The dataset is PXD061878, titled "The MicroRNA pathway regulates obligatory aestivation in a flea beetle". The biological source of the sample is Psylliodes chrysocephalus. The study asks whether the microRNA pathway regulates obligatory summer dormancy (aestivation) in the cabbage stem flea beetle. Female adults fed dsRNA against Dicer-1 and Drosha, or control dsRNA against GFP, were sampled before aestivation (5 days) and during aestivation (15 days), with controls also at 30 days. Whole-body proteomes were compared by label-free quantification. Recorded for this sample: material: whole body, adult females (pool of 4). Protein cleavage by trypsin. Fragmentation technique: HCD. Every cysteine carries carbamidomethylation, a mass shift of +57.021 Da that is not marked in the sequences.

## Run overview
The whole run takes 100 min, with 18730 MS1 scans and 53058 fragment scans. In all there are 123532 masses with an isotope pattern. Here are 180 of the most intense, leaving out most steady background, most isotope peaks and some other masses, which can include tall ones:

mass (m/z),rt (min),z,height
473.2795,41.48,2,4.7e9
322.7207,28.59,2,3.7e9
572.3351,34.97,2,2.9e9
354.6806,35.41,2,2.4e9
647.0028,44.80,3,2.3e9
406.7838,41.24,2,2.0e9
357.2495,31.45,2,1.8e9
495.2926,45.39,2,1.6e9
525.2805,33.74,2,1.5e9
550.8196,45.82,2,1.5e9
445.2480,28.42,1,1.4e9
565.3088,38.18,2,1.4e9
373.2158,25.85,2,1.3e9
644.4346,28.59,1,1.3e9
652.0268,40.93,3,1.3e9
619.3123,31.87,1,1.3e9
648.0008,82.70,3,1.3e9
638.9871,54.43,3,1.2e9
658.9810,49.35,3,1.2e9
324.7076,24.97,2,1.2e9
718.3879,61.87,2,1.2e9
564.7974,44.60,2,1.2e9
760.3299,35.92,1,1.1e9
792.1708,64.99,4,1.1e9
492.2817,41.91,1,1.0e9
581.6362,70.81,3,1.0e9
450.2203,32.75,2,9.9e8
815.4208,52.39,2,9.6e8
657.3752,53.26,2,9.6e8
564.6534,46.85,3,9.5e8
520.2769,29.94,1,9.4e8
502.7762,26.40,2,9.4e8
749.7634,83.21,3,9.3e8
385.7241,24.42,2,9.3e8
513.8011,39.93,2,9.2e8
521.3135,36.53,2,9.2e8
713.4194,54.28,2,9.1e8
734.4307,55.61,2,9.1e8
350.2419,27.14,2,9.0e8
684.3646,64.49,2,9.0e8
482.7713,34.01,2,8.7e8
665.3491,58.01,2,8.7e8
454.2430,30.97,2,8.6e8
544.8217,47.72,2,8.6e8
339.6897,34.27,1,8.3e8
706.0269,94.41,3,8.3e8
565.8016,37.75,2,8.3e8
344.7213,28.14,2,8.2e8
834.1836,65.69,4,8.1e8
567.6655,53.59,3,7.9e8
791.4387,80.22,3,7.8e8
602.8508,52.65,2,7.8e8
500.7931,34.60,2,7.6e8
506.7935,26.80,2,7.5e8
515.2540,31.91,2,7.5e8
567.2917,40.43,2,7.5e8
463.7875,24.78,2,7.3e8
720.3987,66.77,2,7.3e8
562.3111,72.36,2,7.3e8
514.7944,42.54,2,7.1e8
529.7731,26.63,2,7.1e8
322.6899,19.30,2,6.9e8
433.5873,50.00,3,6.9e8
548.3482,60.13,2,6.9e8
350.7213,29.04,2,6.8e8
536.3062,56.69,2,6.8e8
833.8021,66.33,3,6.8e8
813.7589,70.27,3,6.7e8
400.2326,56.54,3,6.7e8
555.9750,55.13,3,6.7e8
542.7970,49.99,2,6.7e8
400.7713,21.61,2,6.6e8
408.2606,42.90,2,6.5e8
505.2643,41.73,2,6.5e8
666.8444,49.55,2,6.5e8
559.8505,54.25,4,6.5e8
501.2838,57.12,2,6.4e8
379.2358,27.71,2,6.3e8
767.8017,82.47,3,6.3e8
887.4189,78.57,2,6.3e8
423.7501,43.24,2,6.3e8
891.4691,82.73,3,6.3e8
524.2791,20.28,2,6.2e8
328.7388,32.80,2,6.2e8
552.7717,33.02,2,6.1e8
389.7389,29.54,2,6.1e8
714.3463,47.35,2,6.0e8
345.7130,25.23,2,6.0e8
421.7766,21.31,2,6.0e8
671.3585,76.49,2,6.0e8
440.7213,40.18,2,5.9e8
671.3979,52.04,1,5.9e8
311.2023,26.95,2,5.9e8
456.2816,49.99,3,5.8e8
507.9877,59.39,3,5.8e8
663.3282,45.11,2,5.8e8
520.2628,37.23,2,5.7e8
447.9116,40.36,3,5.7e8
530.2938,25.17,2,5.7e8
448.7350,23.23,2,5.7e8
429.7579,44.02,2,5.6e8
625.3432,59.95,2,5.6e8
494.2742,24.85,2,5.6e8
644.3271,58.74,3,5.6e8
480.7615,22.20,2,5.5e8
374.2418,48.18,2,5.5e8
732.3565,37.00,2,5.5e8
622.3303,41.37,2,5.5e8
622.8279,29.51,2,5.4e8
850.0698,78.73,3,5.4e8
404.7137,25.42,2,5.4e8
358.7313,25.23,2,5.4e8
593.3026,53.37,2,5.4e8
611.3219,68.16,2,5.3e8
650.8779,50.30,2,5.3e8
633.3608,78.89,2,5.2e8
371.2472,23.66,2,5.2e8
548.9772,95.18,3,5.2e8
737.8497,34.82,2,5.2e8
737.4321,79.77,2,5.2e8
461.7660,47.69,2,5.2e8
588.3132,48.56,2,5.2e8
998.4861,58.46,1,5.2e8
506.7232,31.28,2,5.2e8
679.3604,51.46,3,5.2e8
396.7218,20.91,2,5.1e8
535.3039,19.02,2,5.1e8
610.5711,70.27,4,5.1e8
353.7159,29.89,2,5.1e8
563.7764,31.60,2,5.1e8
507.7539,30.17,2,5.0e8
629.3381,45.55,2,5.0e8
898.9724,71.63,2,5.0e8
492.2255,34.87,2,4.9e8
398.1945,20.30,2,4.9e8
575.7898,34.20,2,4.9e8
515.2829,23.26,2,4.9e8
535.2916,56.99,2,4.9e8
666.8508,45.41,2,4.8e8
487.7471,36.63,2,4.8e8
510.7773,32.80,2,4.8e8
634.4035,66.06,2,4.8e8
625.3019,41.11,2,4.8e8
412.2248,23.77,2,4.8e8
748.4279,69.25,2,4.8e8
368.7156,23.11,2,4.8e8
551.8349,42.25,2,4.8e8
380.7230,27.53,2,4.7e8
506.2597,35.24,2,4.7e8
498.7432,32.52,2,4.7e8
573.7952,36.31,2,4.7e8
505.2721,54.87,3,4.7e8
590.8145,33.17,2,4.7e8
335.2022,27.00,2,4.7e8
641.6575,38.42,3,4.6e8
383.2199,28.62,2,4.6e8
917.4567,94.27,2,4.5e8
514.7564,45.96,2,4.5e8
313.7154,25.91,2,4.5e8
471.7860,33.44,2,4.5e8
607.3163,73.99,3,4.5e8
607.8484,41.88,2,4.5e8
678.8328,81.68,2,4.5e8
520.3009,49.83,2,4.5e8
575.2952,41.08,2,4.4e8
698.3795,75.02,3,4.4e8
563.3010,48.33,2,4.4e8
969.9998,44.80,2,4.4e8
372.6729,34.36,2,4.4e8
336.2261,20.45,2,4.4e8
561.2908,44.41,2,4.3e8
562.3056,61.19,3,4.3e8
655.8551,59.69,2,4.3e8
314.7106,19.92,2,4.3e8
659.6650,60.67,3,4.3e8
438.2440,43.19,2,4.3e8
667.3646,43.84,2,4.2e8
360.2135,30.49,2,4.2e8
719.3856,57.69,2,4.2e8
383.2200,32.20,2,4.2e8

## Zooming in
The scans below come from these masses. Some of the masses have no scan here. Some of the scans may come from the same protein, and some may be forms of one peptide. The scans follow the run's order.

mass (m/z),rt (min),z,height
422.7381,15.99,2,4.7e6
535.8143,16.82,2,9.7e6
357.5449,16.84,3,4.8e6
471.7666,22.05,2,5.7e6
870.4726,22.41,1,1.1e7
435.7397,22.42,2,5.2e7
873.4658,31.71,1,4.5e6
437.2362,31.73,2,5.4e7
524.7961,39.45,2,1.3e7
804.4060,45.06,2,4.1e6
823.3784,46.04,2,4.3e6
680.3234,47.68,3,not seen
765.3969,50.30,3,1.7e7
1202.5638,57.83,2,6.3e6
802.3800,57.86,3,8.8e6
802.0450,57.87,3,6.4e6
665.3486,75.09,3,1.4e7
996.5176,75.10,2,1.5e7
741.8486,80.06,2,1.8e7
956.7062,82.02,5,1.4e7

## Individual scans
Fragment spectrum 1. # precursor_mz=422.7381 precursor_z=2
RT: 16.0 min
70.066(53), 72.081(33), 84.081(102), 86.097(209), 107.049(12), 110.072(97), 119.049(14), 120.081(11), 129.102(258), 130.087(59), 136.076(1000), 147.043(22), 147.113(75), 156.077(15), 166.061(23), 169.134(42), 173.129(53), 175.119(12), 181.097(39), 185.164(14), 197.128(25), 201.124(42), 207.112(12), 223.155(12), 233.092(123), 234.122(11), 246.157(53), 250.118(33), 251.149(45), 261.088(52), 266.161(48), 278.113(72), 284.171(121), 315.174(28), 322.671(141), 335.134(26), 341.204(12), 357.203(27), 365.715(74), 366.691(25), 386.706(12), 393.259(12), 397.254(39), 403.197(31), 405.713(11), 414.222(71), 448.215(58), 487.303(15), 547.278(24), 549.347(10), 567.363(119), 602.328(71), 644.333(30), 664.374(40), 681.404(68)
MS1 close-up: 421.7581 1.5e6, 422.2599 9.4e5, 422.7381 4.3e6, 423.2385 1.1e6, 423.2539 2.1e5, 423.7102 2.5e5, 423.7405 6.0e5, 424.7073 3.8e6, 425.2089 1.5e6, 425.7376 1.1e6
Top candidate: YNGLIHK, 99%
From: Large ribosomal subunit protein eL28 (PSYICH_LOCUS15557, A0A9P0D847)
Fragment ions: {"imm. K-NH3": 84.081, "imm. L/I": 86.097, "imm. H": 110.072, "y1-H2O": 129.102, "y1-NH3": 130.087, "imm. Y": 136.076, "y1": 147.113, "int IH-CO": 223.155, "a2": 250.118, "int IH": 251.149, "b2-NH3": 261.088, "y2-H2O": 266.161, "b2": 278.113, "y2": 284.171, "b3": 335.134, "y6(2+)": 341.204, "y3": 397.254, "prec-NH3(2+)": 414.222, "b4": 448.215, "y5": 567.363, "y6-NH3": 664.374, "y6": 681.404}

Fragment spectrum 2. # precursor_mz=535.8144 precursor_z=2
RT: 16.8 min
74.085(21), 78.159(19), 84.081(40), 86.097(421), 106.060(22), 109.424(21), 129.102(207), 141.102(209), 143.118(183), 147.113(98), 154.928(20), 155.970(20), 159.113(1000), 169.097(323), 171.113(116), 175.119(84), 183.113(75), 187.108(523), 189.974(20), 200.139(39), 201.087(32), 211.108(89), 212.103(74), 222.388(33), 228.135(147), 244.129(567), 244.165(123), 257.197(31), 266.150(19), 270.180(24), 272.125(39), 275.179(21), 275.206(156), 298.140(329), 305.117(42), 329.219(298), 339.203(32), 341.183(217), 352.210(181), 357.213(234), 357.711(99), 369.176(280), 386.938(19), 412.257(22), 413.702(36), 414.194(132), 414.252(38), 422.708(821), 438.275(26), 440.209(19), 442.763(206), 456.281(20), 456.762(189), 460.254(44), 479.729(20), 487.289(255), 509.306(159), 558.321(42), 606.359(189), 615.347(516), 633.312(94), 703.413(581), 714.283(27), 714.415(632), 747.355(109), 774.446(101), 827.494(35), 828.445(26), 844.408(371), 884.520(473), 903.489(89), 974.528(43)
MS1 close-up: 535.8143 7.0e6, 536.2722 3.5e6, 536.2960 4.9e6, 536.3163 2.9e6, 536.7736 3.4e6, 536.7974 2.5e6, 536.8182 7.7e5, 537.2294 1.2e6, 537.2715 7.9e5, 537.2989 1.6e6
Top candidate: SVGIVGAPDKK, 99%
From: Large ribosomal subunit protein eL28 (PSYICH_LOCUS15557, A0A9P0D847)
Fragment ions: {"imm. K-NH3": 84.081, "imm. L/I": 86.097, "y1-H2O": 129.102, "int GI-CO": 143.118, "y1": 147.113, "a2": 159.113, "b2-H2O": 169.097, "int GI": 171.113, "b2": 187.108, "int VGA": 228.135, "b3": 244.129, "y2-H2O": 257.197, "int VGI": 270.180, "y2": 275.206, "a4": 329.219, "b4-H2O": 339.203, "int PDK": 341.183, "b4": 357.213, "y7(2+)": 357.711, "y8(2+)": 414.252, "b5-H2O": 438.275, "y9(2+)": 442.763, "b5": 456.281, "y4": 487.289, "y5": 558.321, "y6": 615.347, "y7": 714.415, "y8": 827.494, "y9": 884.520}

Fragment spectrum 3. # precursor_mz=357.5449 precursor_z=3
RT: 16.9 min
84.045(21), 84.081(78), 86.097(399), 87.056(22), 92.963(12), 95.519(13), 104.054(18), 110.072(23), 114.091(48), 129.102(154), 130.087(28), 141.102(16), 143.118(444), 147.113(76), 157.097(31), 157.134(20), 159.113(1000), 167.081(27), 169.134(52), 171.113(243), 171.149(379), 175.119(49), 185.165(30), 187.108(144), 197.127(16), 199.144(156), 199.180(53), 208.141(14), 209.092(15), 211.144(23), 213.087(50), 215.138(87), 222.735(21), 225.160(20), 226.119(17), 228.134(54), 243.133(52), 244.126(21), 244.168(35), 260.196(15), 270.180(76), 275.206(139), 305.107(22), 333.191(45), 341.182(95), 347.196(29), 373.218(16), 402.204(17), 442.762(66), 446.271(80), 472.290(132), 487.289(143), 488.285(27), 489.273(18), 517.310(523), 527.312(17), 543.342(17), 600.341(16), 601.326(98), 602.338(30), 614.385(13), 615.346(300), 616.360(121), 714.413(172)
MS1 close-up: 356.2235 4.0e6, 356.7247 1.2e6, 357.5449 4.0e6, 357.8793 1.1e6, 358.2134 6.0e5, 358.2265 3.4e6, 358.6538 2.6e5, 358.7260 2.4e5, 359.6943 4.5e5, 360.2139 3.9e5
The same neutral mass as scan 2, at another charge and at about the same time. The peaks in common include that scan's b2, b3, y1, y2, y4, y6, y7 and y9(2+).
Top candidate: SVGIVGAPDKK, 99%
From: Large ribosomal subunit protein eL28 (PSYICH_LOCUS15557, A0A9P0D847)
Fragment ions: {"imm. K-NH3": 84.081, "imm. L/I": 86.097, "y1-H2O": 129.102, "y1-NH3": 130.087, "int GI-CO": 143.118, "y1": 147.113, "int VG": 157.097, "a2": 159.113, "int GI": 171.113, "b2": 187.108, "int PD": 213.087, "b3-H2O": 226.119, "int VGA": 228.134, "b3": 244.126, "int VGI": 270.180, "y2": 275.206, "int PDK": 341.182, "y9(2+)": 442.762, "y4": 487.289, "y6": 615.346, "y7": 714.413}

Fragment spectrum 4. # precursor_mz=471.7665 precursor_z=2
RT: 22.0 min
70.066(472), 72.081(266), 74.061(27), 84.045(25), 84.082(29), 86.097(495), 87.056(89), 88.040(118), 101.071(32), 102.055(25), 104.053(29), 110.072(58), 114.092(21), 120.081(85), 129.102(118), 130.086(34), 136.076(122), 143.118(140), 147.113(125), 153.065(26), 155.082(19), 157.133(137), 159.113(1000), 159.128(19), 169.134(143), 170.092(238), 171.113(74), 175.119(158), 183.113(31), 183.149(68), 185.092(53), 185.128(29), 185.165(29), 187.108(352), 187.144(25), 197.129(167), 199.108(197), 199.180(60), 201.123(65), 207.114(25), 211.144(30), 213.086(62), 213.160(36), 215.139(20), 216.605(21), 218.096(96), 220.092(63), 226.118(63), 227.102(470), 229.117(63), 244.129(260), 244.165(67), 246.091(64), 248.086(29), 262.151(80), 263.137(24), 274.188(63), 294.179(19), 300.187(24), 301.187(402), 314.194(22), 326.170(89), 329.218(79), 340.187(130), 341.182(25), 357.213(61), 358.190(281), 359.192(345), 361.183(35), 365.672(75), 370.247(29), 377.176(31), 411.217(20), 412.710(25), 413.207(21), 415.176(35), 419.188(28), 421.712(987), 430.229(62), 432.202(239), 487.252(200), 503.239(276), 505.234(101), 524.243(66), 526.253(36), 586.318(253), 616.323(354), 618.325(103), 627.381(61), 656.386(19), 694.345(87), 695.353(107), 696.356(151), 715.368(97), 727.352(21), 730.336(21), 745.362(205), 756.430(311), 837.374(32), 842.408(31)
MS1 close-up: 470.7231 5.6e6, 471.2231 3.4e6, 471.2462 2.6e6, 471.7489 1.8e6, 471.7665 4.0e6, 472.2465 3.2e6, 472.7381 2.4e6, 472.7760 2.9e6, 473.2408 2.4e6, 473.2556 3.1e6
Against scan 3, the neutral mass is about 128.09 Da lighter. Recurring here: scan 3's b2, b3 and y1. Moved by the same mass: that scan's y4 to 359.192 (y3 here), y6 to 487.252 (y5 here), y7 to 586.318 (y6 here).
Top candidate: SVGIVGAPDK, 99%
From: Large ribosomal subunit protein eL28 (PSYICH_LOCUS15557, A0A9P0D847)
Fragment ions: {"imm. P": 70.066, "imm. V": 72.081, "imm. K-NH3": 84.082, "imm. L/I": 86.097, "imm. D": 88.040, "y1-H2O": 129.102, "y1-NH3": 130.086, "y1": 147.113, "a2": 159.113, "b2": 187.108, "b3-H2O": 226.118, "b3": 244.129, "a4": 329.218, "y3-H2O": 341.182, "b4": 357.213, "y3": 359.192, "y4-NH3": 413.207, "y4": 430.229, "y5": 487.252, "y6": 586.318, "y8": 756.430}
Likely also present: VPEIAPCR (2+), giving y1 175.119, b2 197.129, b3 326.170, y3 432.202, y4 503.239, y5 616.323, y6 745.362

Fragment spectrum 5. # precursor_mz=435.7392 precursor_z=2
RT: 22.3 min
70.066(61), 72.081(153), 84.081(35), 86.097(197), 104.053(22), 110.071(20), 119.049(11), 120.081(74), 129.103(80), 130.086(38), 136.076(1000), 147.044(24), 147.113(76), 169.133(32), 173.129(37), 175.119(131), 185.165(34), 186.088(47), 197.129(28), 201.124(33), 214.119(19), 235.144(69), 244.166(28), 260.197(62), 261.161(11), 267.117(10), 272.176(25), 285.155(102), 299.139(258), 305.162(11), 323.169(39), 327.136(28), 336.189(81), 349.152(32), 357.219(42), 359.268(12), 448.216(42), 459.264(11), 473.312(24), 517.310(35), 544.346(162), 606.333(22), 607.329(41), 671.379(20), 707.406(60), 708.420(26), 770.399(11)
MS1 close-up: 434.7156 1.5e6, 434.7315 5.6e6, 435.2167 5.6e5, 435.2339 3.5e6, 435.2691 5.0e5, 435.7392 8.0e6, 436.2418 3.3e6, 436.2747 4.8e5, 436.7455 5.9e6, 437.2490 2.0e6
Top candidate: YYANVIK, 99%
From: beta-glucosidase (PSYICH_LOCUS11115, A0A9P0CY18)
Fragment ions: {"imm. V": 72.081, "imm. K-NH3": 84.081, "imm. L/I": 86.097, "y1-H2O": 129.103, "y1-NH3": 130.086, "imm. Y": 136.076, "y1": 147.113, "int AN": 186.088, "int NV": 214.119, "y2": 260.197, "int ANV": 285.155, "a2": 299.139, "b2": 327.136, "int YAN": 349.152, "y3": 359.268, "int YANV": 448.216, "y4": 473.312, "y5": 544.346, "y6": 707.406}

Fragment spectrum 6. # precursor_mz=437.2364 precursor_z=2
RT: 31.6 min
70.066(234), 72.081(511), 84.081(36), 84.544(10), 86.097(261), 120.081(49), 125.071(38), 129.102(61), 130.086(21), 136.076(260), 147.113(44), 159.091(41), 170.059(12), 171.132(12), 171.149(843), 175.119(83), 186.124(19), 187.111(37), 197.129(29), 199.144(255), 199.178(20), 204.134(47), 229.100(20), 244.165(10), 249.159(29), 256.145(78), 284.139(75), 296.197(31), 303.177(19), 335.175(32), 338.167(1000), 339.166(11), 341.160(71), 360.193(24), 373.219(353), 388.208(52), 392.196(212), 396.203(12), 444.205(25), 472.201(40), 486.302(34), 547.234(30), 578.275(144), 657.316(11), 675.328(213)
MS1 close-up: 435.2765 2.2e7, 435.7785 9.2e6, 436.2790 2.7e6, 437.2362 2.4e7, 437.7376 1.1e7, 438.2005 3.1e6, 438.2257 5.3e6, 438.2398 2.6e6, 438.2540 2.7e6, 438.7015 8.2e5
Top candidate: VVPWGMGK, 99%
From: beta-glucosidase (PSYICH_LOCUS11115, A0A9P0CY18)
Fragment ions: {"imm. P": 70.066, "imm. V": 72.081, "imm. K-NH3": 84.081, "y1-H2O": 129.102, "y1-NH3": 130.086, "y1": 147.113, "imm. W": 159.091, "a2": 171.149, "y2-H2O": 186.124, "int VP": 197.129, "b2": 199.144, "y2": 204.134, "int PW-CO": 256.145, "int PW": 284.139, "b3": 296.197, "y3": 335.175, "y6(2+)": 338.167, "int PWG": 341.160, "y4": 392.196, "int PWGM": 472.201, "y5": 578.275, "y6": 675.328}

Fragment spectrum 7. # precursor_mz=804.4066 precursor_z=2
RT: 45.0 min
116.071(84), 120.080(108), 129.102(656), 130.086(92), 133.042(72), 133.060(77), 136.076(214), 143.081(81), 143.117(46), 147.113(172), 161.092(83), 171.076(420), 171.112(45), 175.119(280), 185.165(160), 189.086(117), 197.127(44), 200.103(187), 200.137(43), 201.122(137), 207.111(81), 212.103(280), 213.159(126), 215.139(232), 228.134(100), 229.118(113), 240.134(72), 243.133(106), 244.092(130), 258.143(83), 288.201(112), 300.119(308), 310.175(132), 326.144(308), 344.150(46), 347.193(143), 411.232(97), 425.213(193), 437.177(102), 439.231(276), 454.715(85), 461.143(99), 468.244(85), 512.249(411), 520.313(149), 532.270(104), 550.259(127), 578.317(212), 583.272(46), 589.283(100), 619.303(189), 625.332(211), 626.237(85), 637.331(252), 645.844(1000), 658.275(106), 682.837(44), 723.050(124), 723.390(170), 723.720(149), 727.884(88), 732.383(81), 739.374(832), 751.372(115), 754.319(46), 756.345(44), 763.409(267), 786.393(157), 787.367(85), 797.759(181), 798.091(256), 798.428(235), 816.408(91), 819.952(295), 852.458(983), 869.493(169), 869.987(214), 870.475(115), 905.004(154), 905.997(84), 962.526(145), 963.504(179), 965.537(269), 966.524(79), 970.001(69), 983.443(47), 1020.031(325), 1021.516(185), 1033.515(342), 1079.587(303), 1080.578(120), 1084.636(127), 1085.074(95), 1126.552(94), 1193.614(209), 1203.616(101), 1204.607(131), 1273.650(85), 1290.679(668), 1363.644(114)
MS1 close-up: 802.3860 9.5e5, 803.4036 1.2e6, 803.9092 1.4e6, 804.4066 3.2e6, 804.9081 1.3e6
Top candidate: STEPNNLINLSSYR, 99%
From: Large ribosomal subunit protein eL28 (PSYICH_LOCUS15557, A0A9P0D847)
Fragment ions: {"imm. Y": 136.076, "a2": 161.092, "b2-H2O": 171.076, "y1": 175.119, "b2": 189.086, "b3-H2O": 300.119, "int PNN": 326.144, "y3": 425.213, "int PNNL": 439.231, "y4": 512.249, "y5": 625.332, "b6-NH3": 626.237, "y11-NH3(2+)": 637.331, "y11(2+)": 645.844, "y6": 739.374, "b7": 756.345, "y7": 852.458, "y8": 965.537, "y9": 1079.587, "y10": 1193.614, "y11-NH3": 1273.650, "y11": 1290.679}

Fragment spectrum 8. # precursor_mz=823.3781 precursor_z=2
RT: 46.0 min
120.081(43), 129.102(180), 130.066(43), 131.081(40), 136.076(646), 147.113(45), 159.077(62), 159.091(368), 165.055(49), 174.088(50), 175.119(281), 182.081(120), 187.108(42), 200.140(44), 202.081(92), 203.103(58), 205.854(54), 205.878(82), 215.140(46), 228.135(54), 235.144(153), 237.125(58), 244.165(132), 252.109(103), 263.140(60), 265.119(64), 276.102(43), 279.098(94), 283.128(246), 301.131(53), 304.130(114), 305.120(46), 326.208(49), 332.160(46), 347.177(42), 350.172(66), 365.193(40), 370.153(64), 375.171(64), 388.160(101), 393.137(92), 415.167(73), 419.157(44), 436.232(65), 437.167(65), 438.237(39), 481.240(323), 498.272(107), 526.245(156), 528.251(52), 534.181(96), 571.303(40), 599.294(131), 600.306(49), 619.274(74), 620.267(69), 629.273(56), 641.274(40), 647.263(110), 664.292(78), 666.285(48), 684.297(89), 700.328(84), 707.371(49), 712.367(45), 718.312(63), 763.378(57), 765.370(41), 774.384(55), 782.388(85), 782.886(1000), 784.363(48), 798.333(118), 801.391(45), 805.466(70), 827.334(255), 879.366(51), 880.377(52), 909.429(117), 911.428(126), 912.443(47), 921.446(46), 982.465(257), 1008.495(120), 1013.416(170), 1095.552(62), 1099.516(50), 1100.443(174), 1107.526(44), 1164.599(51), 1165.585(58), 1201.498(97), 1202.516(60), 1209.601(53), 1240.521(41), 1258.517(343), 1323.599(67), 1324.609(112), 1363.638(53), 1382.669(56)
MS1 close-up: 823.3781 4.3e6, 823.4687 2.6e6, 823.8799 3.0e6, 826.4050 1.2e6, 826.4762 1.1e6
Top candidate: GTYDNLAINHYTTY, 99%
From: beta-glucosidase (PSYICH_LOCUS11115, A0A9P0CY18)
Fragment ions: {"a2": 131.081, "imm. Y": 136.076, "b2": 159.077, "y1": 182.081, "y2-H2O": 265.119, "y2": 283.128, "b3-H2O": 304.130, "int INH": 365.193, "b4-H2O": 419.157, "int AINH": 436.232, "b4": 437.167, "b5-NH3": 534.181, "b6-NH3": 647.263, "b6": 664.292, "y5-H2O": 666.285, "y5": 684.297, "b7-NH3": 718.312, "y6": 798.333, "y7": 911.428, "y8": 982.465, "y9": 1095.552, "b10": 1099.516, "y10": 1209.601, "y11": 1324.609, "b12": 1363.638}

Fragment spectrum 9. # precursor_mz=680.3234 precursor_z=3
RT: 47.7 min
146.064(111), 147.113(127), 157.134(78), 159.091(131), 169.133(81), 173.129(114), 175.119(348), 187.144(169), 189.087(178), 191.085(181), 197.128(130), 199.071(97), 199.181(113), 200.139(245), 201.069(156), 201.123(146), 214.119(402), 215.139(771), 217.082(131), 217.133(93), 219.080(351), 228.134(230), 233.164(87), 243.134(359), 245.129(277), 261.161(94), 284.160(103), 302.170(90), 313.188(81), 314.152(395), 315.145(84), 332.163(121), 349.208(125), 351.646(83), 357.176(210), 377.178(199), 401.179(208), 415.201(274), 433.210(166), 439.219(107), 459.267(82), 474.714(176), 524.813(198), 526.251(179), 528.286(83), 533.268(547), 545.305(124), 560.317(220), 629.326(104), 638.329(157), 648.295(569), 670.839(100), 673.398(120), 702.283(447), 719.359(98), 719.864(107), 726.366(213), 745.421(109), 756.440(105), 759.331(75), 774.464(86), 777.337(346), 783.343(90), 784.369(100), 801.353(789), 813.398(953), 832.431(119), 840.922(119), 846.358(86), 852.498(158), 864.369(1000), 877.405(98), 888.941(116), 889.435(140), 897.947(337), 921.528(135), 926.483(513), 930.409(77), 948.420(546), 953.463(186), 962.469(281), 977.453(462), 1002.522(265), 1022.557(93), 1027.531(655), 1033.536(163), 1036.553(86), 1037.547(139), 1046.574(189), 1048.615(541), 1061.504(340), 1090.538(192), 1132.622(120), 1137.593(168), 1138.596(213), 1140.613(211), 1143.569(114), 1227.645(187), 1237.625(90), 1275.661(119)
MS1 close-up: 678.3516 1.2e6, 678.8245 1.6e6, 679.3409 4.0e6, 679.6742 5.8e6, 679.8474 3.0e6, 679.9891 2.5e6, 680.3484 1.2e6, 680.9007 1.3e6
Top candidate: HTYGDQVFLISEN[+0.9840]GVSDR via the M+1 peak, 75% / none of these, 25%
From: beta-glucosidase (PSYICH_LOCUS11115, A0A9P0CY18), if the peptide is right
Fragment ions: {"y1": 175.119, "b6(2+)": 351.646, "y3": 377.178, "b7(2+)": 401.179, "b8(2+)": 474.714, "y5": 533.268, "y6": 648.295, "b6": 702.283, "y7-H2O": 759.331, "y7": 777.337, "b7-H2O": 783.343, "b7": 801.353, "y8-H2O": 846.358, "y8": 864.369, "b8-H2O": 930.409, "b8": 948.420, "y9": 977.453, "b9": 1061.504, "y10": 1090.538}

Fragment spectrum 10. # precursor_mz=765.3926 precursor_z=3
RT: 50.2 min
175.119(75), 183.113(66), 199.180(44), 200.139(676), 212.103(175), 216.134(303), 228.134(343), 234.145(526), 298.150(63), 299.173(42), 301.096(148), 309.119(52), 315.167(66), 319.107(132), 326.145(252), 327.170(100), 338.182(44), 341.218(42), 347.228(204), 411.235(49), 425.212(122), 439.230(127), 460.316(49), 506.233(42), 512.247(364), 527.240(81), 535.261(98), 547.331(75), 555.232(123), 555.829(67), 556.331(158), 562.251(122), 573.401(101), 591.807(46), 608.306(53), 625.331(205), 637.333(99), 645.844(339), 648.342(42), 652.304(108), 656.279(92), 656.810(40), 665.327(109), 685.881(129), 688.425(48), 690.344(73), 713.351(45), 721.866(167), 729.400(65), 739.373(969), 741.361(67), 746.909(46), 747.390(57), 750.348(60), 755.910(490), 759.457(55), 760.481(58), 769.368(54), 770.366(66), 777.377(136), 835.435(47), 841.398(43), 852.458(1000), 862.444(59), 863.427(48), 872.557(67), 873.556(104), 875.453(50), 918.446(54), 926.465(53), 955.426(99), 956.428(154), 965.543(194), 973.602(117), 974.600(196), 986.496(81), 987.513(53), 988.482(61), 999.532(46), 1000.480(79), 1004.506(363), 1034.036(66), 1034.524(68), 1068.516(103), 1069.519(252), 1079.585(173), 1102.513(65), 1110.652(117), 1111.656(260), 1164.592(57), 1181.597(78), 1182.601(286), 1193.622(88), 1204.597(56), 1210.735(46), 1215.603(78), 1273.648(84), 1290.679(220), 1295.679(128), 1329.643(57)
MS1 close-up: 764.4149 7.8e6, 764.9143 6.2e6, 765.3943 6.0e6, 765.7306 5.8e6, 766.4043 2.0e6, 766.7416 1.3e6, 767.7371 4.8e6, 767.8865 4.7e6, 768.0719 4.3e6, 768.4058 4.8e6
Compared with scan 7, the neutral mass is about 686.36 Da heavier. Recurring here: that scan's y5, y6, y7, y8, y9, y10, y11 and y11(2+).
Top candidate: NISKPFSTEPNNLINLSSYR, 90%
From: Large ribosomal subunit protein eL28 (PSYICH_LOCUS15557, A0A9P0D847)
Fragment ions: {"y1": 175.119, "a2": 200.139, "int PN": 212.103, "int SK": 216.134, "b2": 228.134, "b3": 315.167, "int PNN": 326.145, "y2": 338.182, "int NLI": 341.218, "y3": 425.212, "int PNNL": 439.230, "y4": 512.247, "int PFSTE": 562.251, "b11(2+)": 608.306, "y5": 625.331, "y11-NH3(2+)": 637.333, "y11(2+)": 645.844, "b12-NH3(2+)": 656.810, "b12(2+)": 665.327, "b13-NH3(2+)": 713.351, "b13(2+)": 721.866, "y6": 739.373, "b15(2+)": 835.435, "y7": 852.458, "y16(2+)": 926.465, "y8": 965.543, "b9-H2O": 986.496, "b9": 1004.506, "y18(2+)": 1034.036, "y9": 1079.585, "y10": 1193.622, "b11": 1215.603, "y11-NH3": 1273.648, "y11": 1290.679, "b12": 1329.643}
Likely also present: ASCVHTLADLLISK (2+), giving y2 234.145, b3 319.107, y3 347.228, y4 460.316, b5 555.232, y5 573.401, b6 656.279, y6 688.425, y7 759.457, b7 769.368, b9 955.426, b10 1068.516, y10 1110.652, b11 1181.597

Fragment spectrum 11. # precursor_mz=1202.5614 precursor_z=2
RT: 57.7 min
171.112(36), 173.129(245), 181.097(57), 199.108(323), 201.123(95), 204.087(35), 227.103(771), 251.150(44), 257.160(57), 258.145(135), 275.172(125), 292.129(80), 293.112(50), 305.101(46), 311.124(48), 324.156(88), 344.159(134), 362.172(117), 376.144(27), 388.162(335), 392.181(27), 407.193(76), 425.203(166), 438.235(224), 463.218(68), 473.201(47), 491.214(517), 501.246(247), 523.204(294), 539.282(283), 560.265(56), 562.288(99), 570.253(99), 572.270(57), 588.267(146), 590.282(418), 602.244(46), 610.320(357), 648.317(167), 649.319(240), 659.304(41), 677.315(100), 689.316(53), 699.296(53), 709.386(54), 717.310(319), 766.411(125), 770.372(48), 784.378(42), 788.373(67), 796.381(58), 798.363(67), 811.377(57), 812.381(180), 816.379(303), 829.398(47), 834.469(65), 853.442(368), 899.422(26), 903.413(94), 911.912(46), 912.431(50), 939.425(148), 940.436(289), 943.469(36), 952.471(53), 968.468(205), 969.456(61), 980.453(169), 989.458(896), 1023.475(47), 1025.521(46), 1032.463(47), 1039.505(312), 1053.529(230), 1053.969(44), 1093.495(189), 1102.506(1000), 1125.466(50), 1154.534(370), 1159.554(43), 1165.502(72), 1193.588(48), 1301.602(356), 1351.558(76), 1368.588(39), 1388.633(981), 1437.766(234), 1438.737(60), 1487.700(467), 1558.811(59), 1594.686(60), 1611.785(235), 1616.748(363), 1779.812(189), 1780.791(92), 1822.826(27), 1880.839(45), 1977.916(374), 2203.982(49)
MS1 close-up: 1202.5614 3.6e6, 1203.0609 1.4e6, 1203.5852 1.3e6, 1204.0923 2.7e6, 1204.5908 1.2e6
Top candidate: SIPEPTYEVSFDADSGVATYQK, 99%
From: beta-glucosidase (PSYICH_LOCUS11115, A0A9P0CY18)
Fragment ions: {"int VA": 171.112, "a2": 173.129, "int PT-H2O": 181.097, "int PT": 199.108, "b2": 201.123, "int PE": 227.103, "y2-H2O": 257.160, "y2-NH3": 258.145, "y2": 275.172, "int YQ": 292.129, "int YE": 293.112, "int PEP": 324.156, "int PTY-H2O": 344.159, "int PTY": 362.172, "int YEV": 392.181, "int PEPT": 425.203, "y3": 438.235, "int EVSF": 463.218, "int EPTY": 491.214, "y4": 539.282, "int PEPTY": 588.267, "int PTYEV": 590.282, "y5": 610.320, "int PTYEVS": 677.315, "y6": 709.386, "int PEPTYE": 717.310, "y7": 766.411, "b7-H2O": 770.372, "y8": 853.442, "b8-H2O": 899.422, "y9": 968.468, "y18-H2O(2+)": 980.453, "y18(2+)": 989.458, "y10": 1039.505, "y19(2+)": 1053.969, "y20-H2O(2+)": 1093.495, "y20(2+)": 1102.506, "y11": 1154.534, "y12": 1301.602, "y13": 1388.633, "y14": 1487.700, "y15": 1616.748, "y16": 1779.812, "y17": 1880.839, "y18": 1977.916}

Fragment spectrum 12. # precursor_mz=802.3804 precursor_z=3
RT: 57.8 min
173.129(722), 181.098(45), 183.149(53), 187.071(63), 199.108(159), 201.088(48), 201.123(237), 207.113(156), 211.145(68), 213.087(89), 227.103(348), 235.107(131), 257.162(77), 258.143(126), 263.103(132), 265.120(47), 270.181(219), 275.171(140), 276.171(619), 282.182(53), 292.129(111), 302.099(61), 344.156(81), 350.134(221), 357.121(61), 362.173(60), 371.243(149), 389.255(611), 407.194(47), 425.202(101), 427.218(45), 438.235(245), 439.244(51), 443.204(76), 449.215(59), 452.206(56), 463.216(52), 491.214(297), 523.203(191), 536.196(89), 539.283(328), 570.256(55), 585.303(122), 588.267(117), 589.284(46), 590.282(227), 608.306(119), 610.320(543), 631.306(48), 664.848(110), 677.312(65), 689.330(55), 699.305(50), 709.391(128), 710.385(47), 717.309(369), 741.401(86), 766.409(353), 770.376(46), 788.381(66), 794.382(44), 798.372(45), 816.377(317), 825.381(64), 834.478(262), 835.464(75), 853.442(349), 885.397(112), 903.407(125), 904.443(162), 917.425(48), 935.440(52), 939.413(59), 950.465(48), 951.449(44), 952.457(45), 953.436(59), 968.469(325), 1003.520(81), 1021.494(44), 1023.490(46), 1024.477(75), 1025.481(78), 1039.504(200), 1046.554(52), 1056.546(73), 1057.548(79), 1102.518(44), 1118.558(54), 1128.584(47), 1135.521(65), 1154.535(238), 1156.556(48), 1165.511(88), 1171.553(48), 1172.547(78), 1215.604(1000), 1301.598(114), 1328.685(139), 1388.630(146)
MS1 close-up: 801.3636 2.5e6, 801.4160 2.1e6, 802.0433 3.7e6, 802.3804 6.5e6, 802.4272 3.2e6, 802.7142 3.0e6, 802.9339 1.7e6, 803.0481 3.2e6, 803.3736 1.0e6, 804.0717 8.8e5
Top candidate: SIPEPTYEVSFDADSGVATYQK via the M+1 peak, 99%
From: beta-glucosidase (PSYICH_LOCUS11115, A0A9P0CY18)
Fragment ions: {"a2": 173.129, "b2": 201.123, "y2-H2O": 257.162, "y2-NH3": 258.143, "a3": 270.181, "y2": 275.171, "int DAD": 302.099, "int SFD": 350.134, "int PTY": 362.173, "int PEPT": 425.202, "b4": 427.218, "y3": 438.235, "int EVSF": 463.216, "int EPTY": 491.214, "y4": 539.283, "int PEPTY": 588.267, "int PTYEV": 590.282, "y5": 610.320, "int PTYEVS": 677.312, "y6": 709.391, "int PEPTYE": 717.309, "y7": 766.409, "b7-H2O": 770.376, "b7": 788.381, "y8": 853.442, "b8": 917.425, "y9-H2O": 950.465, "y9-NH3": 951.449, "y9-NH3 M+1": 952.457, "y9": 968.469, "y10-H2O": 1021.494, "y10": 1039.504, "y11": 1154.535, "y12": 1301.598, "y13": 1388.630}

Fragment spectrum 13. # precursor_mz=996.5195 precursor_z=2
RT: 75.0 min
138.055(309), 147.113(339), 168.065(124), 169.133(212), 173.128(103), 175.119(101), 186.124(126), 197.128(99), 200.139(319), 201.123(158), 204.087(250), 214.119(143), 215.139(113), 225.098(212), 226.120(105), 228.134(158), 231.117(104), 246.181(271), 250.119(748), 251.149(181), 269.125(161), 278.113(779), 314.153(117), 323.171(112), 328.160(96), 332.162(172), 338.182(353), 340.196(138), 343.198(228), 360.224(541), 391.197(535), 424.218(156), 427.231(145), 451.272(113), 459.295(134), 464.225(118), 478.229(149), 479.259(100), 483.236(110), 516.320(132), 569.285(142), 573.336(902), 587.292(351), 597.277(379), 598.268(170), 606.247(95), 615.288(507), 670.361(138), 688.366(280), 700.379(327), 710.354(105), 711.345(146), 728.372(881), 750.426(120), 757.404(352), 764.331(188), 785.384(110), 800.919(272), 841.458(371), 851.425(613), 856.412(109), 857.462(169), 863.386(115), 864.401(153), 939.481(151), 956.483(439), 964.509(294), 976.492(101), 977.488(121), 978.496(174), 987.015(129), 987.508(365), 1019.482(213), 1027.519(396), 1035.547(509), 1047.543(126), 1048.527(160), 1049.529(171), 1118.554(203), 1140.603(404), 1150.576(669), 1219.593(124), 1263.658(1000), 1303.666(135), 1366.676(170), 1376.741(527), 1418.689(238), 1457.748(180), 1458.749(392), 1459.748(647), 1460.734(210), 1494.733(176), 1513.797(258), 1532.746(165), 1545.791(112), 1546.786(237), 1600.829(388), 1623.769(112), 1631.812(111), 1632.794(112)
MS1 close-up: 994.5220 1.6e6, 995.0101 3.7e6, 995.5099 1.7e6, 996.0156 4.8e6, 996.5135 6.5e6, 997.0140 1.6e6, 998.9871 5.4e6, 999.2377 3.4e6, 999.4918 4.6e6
Top candidate: NYLSHLLDAIYDGGVNVK via the M+1 peak, 99%
From: beta-glucosidase (PSYICH_LOCUS11115, A0A9P0CY18)
Fragment ions: {"y1": 147.113, "int LS-CO": 173.128, "int VN-CO": 186.124, "int LS": 201.123, "int VN": 214.119, "int SH": 225.098, "y2": 246.181, "a2": 250.119, "int HL": 251.149, "b2": 278.113, "int GGVN": 328.160, "int LSH": 338.182, "y3-NH3": 343.198, "y3": 360.224, "b3": 391.197, "y4": 459.295, "b4": 478.229, "int HLLD": 479.259, "y6": 573.336, "a5": 587.292, "b5-H2O": 597.277, "b5": 615.288, "y7": 688.366, "a6": 700.379, "b6-NH3": 711.345, "b6": 728.372, "y14(2+)": 757.404, "y15(2+)": 800.919, "b7": 841.458, "y8": 851.425, "y16(2+)": 857.462, "b8": 956.483, "y9": 964.509, "prec-H2O(2+)": 987.015, "prec-NH3(2+)": 987.508, "b9": 1027.519, "y10": 1035.547, "b10": 1140.603, "y11": 1150.576, "y12": 1263.658, "b11": 1303.666, "y13": 1376.741, "b12": 1418.689, "y14": 1513.797, "b14": 1532.746, "y15": 1600.829, "b15": 1631.812}

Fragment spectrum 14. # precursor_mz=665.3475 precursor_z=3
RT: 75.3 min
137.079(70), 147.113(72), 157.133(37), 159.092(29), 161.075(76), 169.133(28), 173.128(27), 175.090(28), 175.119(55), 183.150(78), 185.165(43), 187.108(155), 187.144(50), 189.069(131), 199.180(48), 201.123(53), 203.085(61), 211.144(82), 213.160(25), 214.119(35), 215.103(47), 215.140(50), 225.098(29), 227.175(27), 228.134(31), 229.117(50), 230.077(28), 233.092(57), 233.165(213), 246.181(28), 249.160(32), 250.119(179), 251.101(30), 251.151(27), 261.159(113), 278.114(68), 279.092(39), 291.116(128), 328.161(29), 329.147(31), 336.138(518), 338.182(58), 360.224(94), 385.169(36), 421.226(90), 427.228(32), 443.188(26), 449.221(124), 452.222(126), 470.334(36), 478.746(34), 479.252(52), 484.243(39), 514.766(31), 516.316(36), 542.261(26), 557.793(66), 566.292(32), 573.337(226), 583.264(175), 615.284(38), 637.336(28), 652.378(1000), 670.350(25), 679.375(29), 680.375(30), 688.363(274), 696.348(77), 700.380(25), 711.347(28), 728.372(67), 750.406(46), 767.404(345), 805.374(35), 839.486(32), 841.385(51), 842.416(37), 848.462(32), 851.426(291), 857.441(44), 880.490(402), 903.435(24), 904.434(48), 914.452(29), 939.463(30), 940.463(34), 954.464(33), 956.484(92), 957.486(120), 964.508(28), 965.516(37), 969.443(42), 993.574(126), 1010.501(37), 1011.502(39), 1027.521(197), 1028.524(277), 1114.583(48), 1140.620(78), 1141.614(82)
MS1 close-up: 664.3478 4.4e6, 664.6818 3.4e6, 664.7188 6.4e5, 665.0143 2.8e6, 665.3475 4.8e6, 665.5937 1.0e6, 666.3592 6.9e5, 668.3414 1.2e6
Top candidate: NYLSHLLDAIYDGGVNVK via the M+3 peak, 99%
From: beta-glucosidase (PSYICH_LOCUS11115, A0A9P0CY18)
Fragment ions: {"y1": 147.113, "int GGV": 214.119, "int DGG": 230.077, "y2": 246.181, "a2": 250.119, "b2": 278.114, "int GGVN": 328.161, "int DGGV": 329.147, "int LSH": 338.182, "y3": 360.224, "b8(2+)": 478.746, "b8(2+) M+1": 479.252, "y5": 516.316, "y6": 573.337, "b5": 615.284, "y7-H2O": 670.350, "y7": 688.363, "a6": 700.380, "b6-NH3": 711.347, "b6": 728.372, "y16-H2O(2+)": 848.462, "y8": 851.426, "b17-NH3(2+)": 914.452, "b8-NH3": 939.463, "b8-NH3 M+1": 940.463, "b8": 956.484, "b8 M+1": 957.486, "y9": 964.508, "y9 M+1": 965.516, "b9-NH3": 1010.501, "b9-NH3 M+1": 1011.502, "b9": 1027.521, "b9 M+1": 1028.524}

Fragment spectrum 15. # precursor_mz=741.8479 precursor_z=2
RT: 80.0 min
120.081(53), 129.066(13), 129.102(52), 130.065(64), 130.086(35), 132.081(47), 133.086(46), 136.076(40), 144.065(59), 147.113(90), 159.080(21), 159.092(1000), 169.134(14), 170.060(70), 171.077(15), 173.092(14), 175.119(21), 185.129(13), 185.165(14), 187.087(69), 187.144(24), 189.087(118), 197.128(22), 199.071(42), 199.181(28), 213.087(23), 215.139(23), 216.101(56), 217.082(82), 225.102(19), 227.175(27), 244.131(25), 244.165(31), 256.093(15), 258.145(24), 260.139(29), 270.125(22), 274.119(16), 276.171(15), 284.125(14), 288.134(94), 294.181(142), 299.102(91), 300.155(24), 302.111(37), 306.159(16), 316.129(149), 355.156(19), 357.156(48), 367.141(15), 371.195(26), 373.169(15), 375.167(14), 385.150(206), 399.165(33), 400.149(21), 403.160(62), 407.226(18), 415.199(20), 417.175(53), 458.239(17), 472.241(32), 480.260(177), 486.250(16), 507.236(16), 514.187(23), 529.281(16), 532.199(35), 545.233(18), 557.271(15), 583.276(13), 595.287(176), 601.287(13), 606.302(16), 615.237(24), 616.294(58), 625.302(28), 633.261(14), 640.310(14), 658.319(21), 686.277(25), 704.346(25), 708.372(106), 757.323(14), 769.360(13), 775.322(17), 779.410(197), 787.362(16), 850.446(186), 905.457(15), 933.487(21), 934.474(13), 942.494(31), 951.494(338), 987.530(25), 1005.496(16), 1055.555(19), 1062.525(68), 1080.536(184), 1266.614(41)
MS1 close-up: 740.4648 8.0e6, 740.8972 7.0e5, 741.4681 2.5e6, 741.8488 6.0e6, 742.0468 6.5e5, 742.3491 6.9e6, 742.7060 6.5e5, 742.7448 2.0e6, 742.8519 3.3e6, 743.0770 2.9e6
Top candidate: DTWETAAIDWFK, 99%
From: beta-glucosidase (PSYICH_LOCUS11115, A0A9P0CY18)
Fragment ions: {"imm. F": 120.081, "y1-H2O": 129.102, "y1-NH3": 130.086, "y1": 147.113, "imm. W": 159.092, "int TA": 173.092, "int AI": 185.129, "a2": 189.087, "b2-H2O": 199.071, "b2": 217.082, "int TAA": 244.131, "int TW-CO": 260.139, "int TW-H2O": 270.125, "int DW-CO": 274.119, "y2-H2O": 276.171, "int TW": 288.134, "y2": 294.181, "int AID": 300.155, "int DW": 302.111, "int WE": 316.129, "int AAID": 371.195, "int ETAA": 373.169, "a3": 375.167, "b3-H2O": 385.150, "int TWE-H2O": 399.165, "b3": 403.160, "int IDW": 415.199, "int TWE": 417.175, "y3": 480.260, "b4": 532.199, "y4": 595.287, "b5-H2O": 615.237, "y10-NH3(2+)": 625.302, "b6-H2O": 686.277, "y5": 708.372, "b7": 775.322, "y6": 779.410, "y7": 850.446, "y8-H2O": 933.487, "y8-NH3": 934.474, "y8": 951.494, "y9-H2O": 1062.525, "y9": 1080.536, "y10": 1266.614}

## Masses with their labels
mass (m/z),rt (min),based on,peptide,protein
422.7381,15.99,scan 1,YNGLIHK,Large ribosomal subunit protein eL28 (A0A9P0D847)
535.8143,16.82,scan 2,SVGIVGAPDKK,Large ribosomal subunit protein eL28 (A0A9P0D847)
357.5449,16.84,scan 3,SVGIVGAPDKK,Large ribosomal subunit protein eL28 (A0A9P0D847)
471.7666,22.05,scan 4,SVGIVGAPDK,Large ribosomal subunit protein eL28 (A0A9P0D847)
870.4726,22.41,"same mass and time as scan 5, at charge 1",YYANVIK,beta-glucosidase (A0A9P0CY18)
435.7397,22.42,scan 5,YYANVIK,beta-glucosidase (A0A9P0CY18)
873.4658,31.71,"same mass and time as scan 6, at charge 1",VVPWGMGK,beta-glucosidase (A0A9P0CY18)
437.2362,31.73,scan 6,VVPWGMGK,beta-glucosidase (A0A9P0CY18)
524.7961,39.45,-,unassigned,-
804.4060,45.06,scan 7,STEPNNLINLSSYR,Large ribosomal subunit protein eL28 (A0A9P0D847)
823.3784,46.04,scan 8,GTYDNLAINHYTTY,beta-glucosidase (A0A9P0CY18)
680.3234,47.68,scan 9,HTYGDQVFLISEN[+0.9840]GVSDR via the M+1 peak (uncertain),"beta-glucosidase (A0A9P0CY18), if the peptide is right"
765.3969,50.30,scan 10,NISKPFSTEPNNLINLSSYR,Large ribosomal subunit protein eL28 (A0A9P0D847)
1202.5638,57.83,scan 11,SIPEPTYEVSFDADSGVATYQK,beta-glucosidase (A0A9P0CY18)
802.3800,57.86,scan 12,SIPEPTYEVSFDADSGVATYQK via the M+1 peak,beta-glucosidase (A0A9P0CY18)
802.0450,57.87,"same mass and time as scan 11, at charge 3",SIPEPTYEVSFDADSGVATYQK,beta-glucosidase (A0A9P0CY18)
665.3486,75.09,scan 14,NYLSHLLDAIYDGGVNVK via the M+3 peak,beta-glucosidase (A0A9P0CY18)
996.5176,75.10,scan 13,NYLSHLLDAIYDGGVNVK via the M+1 peak,beta-glucosidase (A0A9P0CY18)
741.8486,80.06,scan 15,DTWETAAIDWFK,beta-glucosidase (A0A9P0CY18)
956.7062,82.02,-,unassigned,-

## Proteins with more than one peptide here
- Scans 1, 2, 3, 4, 7 and 10: 5 peptides of Large ribosomal subunit protein eL28 (PSYICH_LOCUS15557, A0A9P0D847). These scans cover residues 135-161 and 163-173 of its 249 residues.
- Scans 5, 6, 8, 11, 12, 13, 14 and 15: 6 peptides of beta-glucosidase (PSYICH_LOCUS11115, A0A9P0CY18). These scans cover residues 328-341, 345-386, 425-442 and 485-491 of its 500 residues. Scan 9 may belong here too.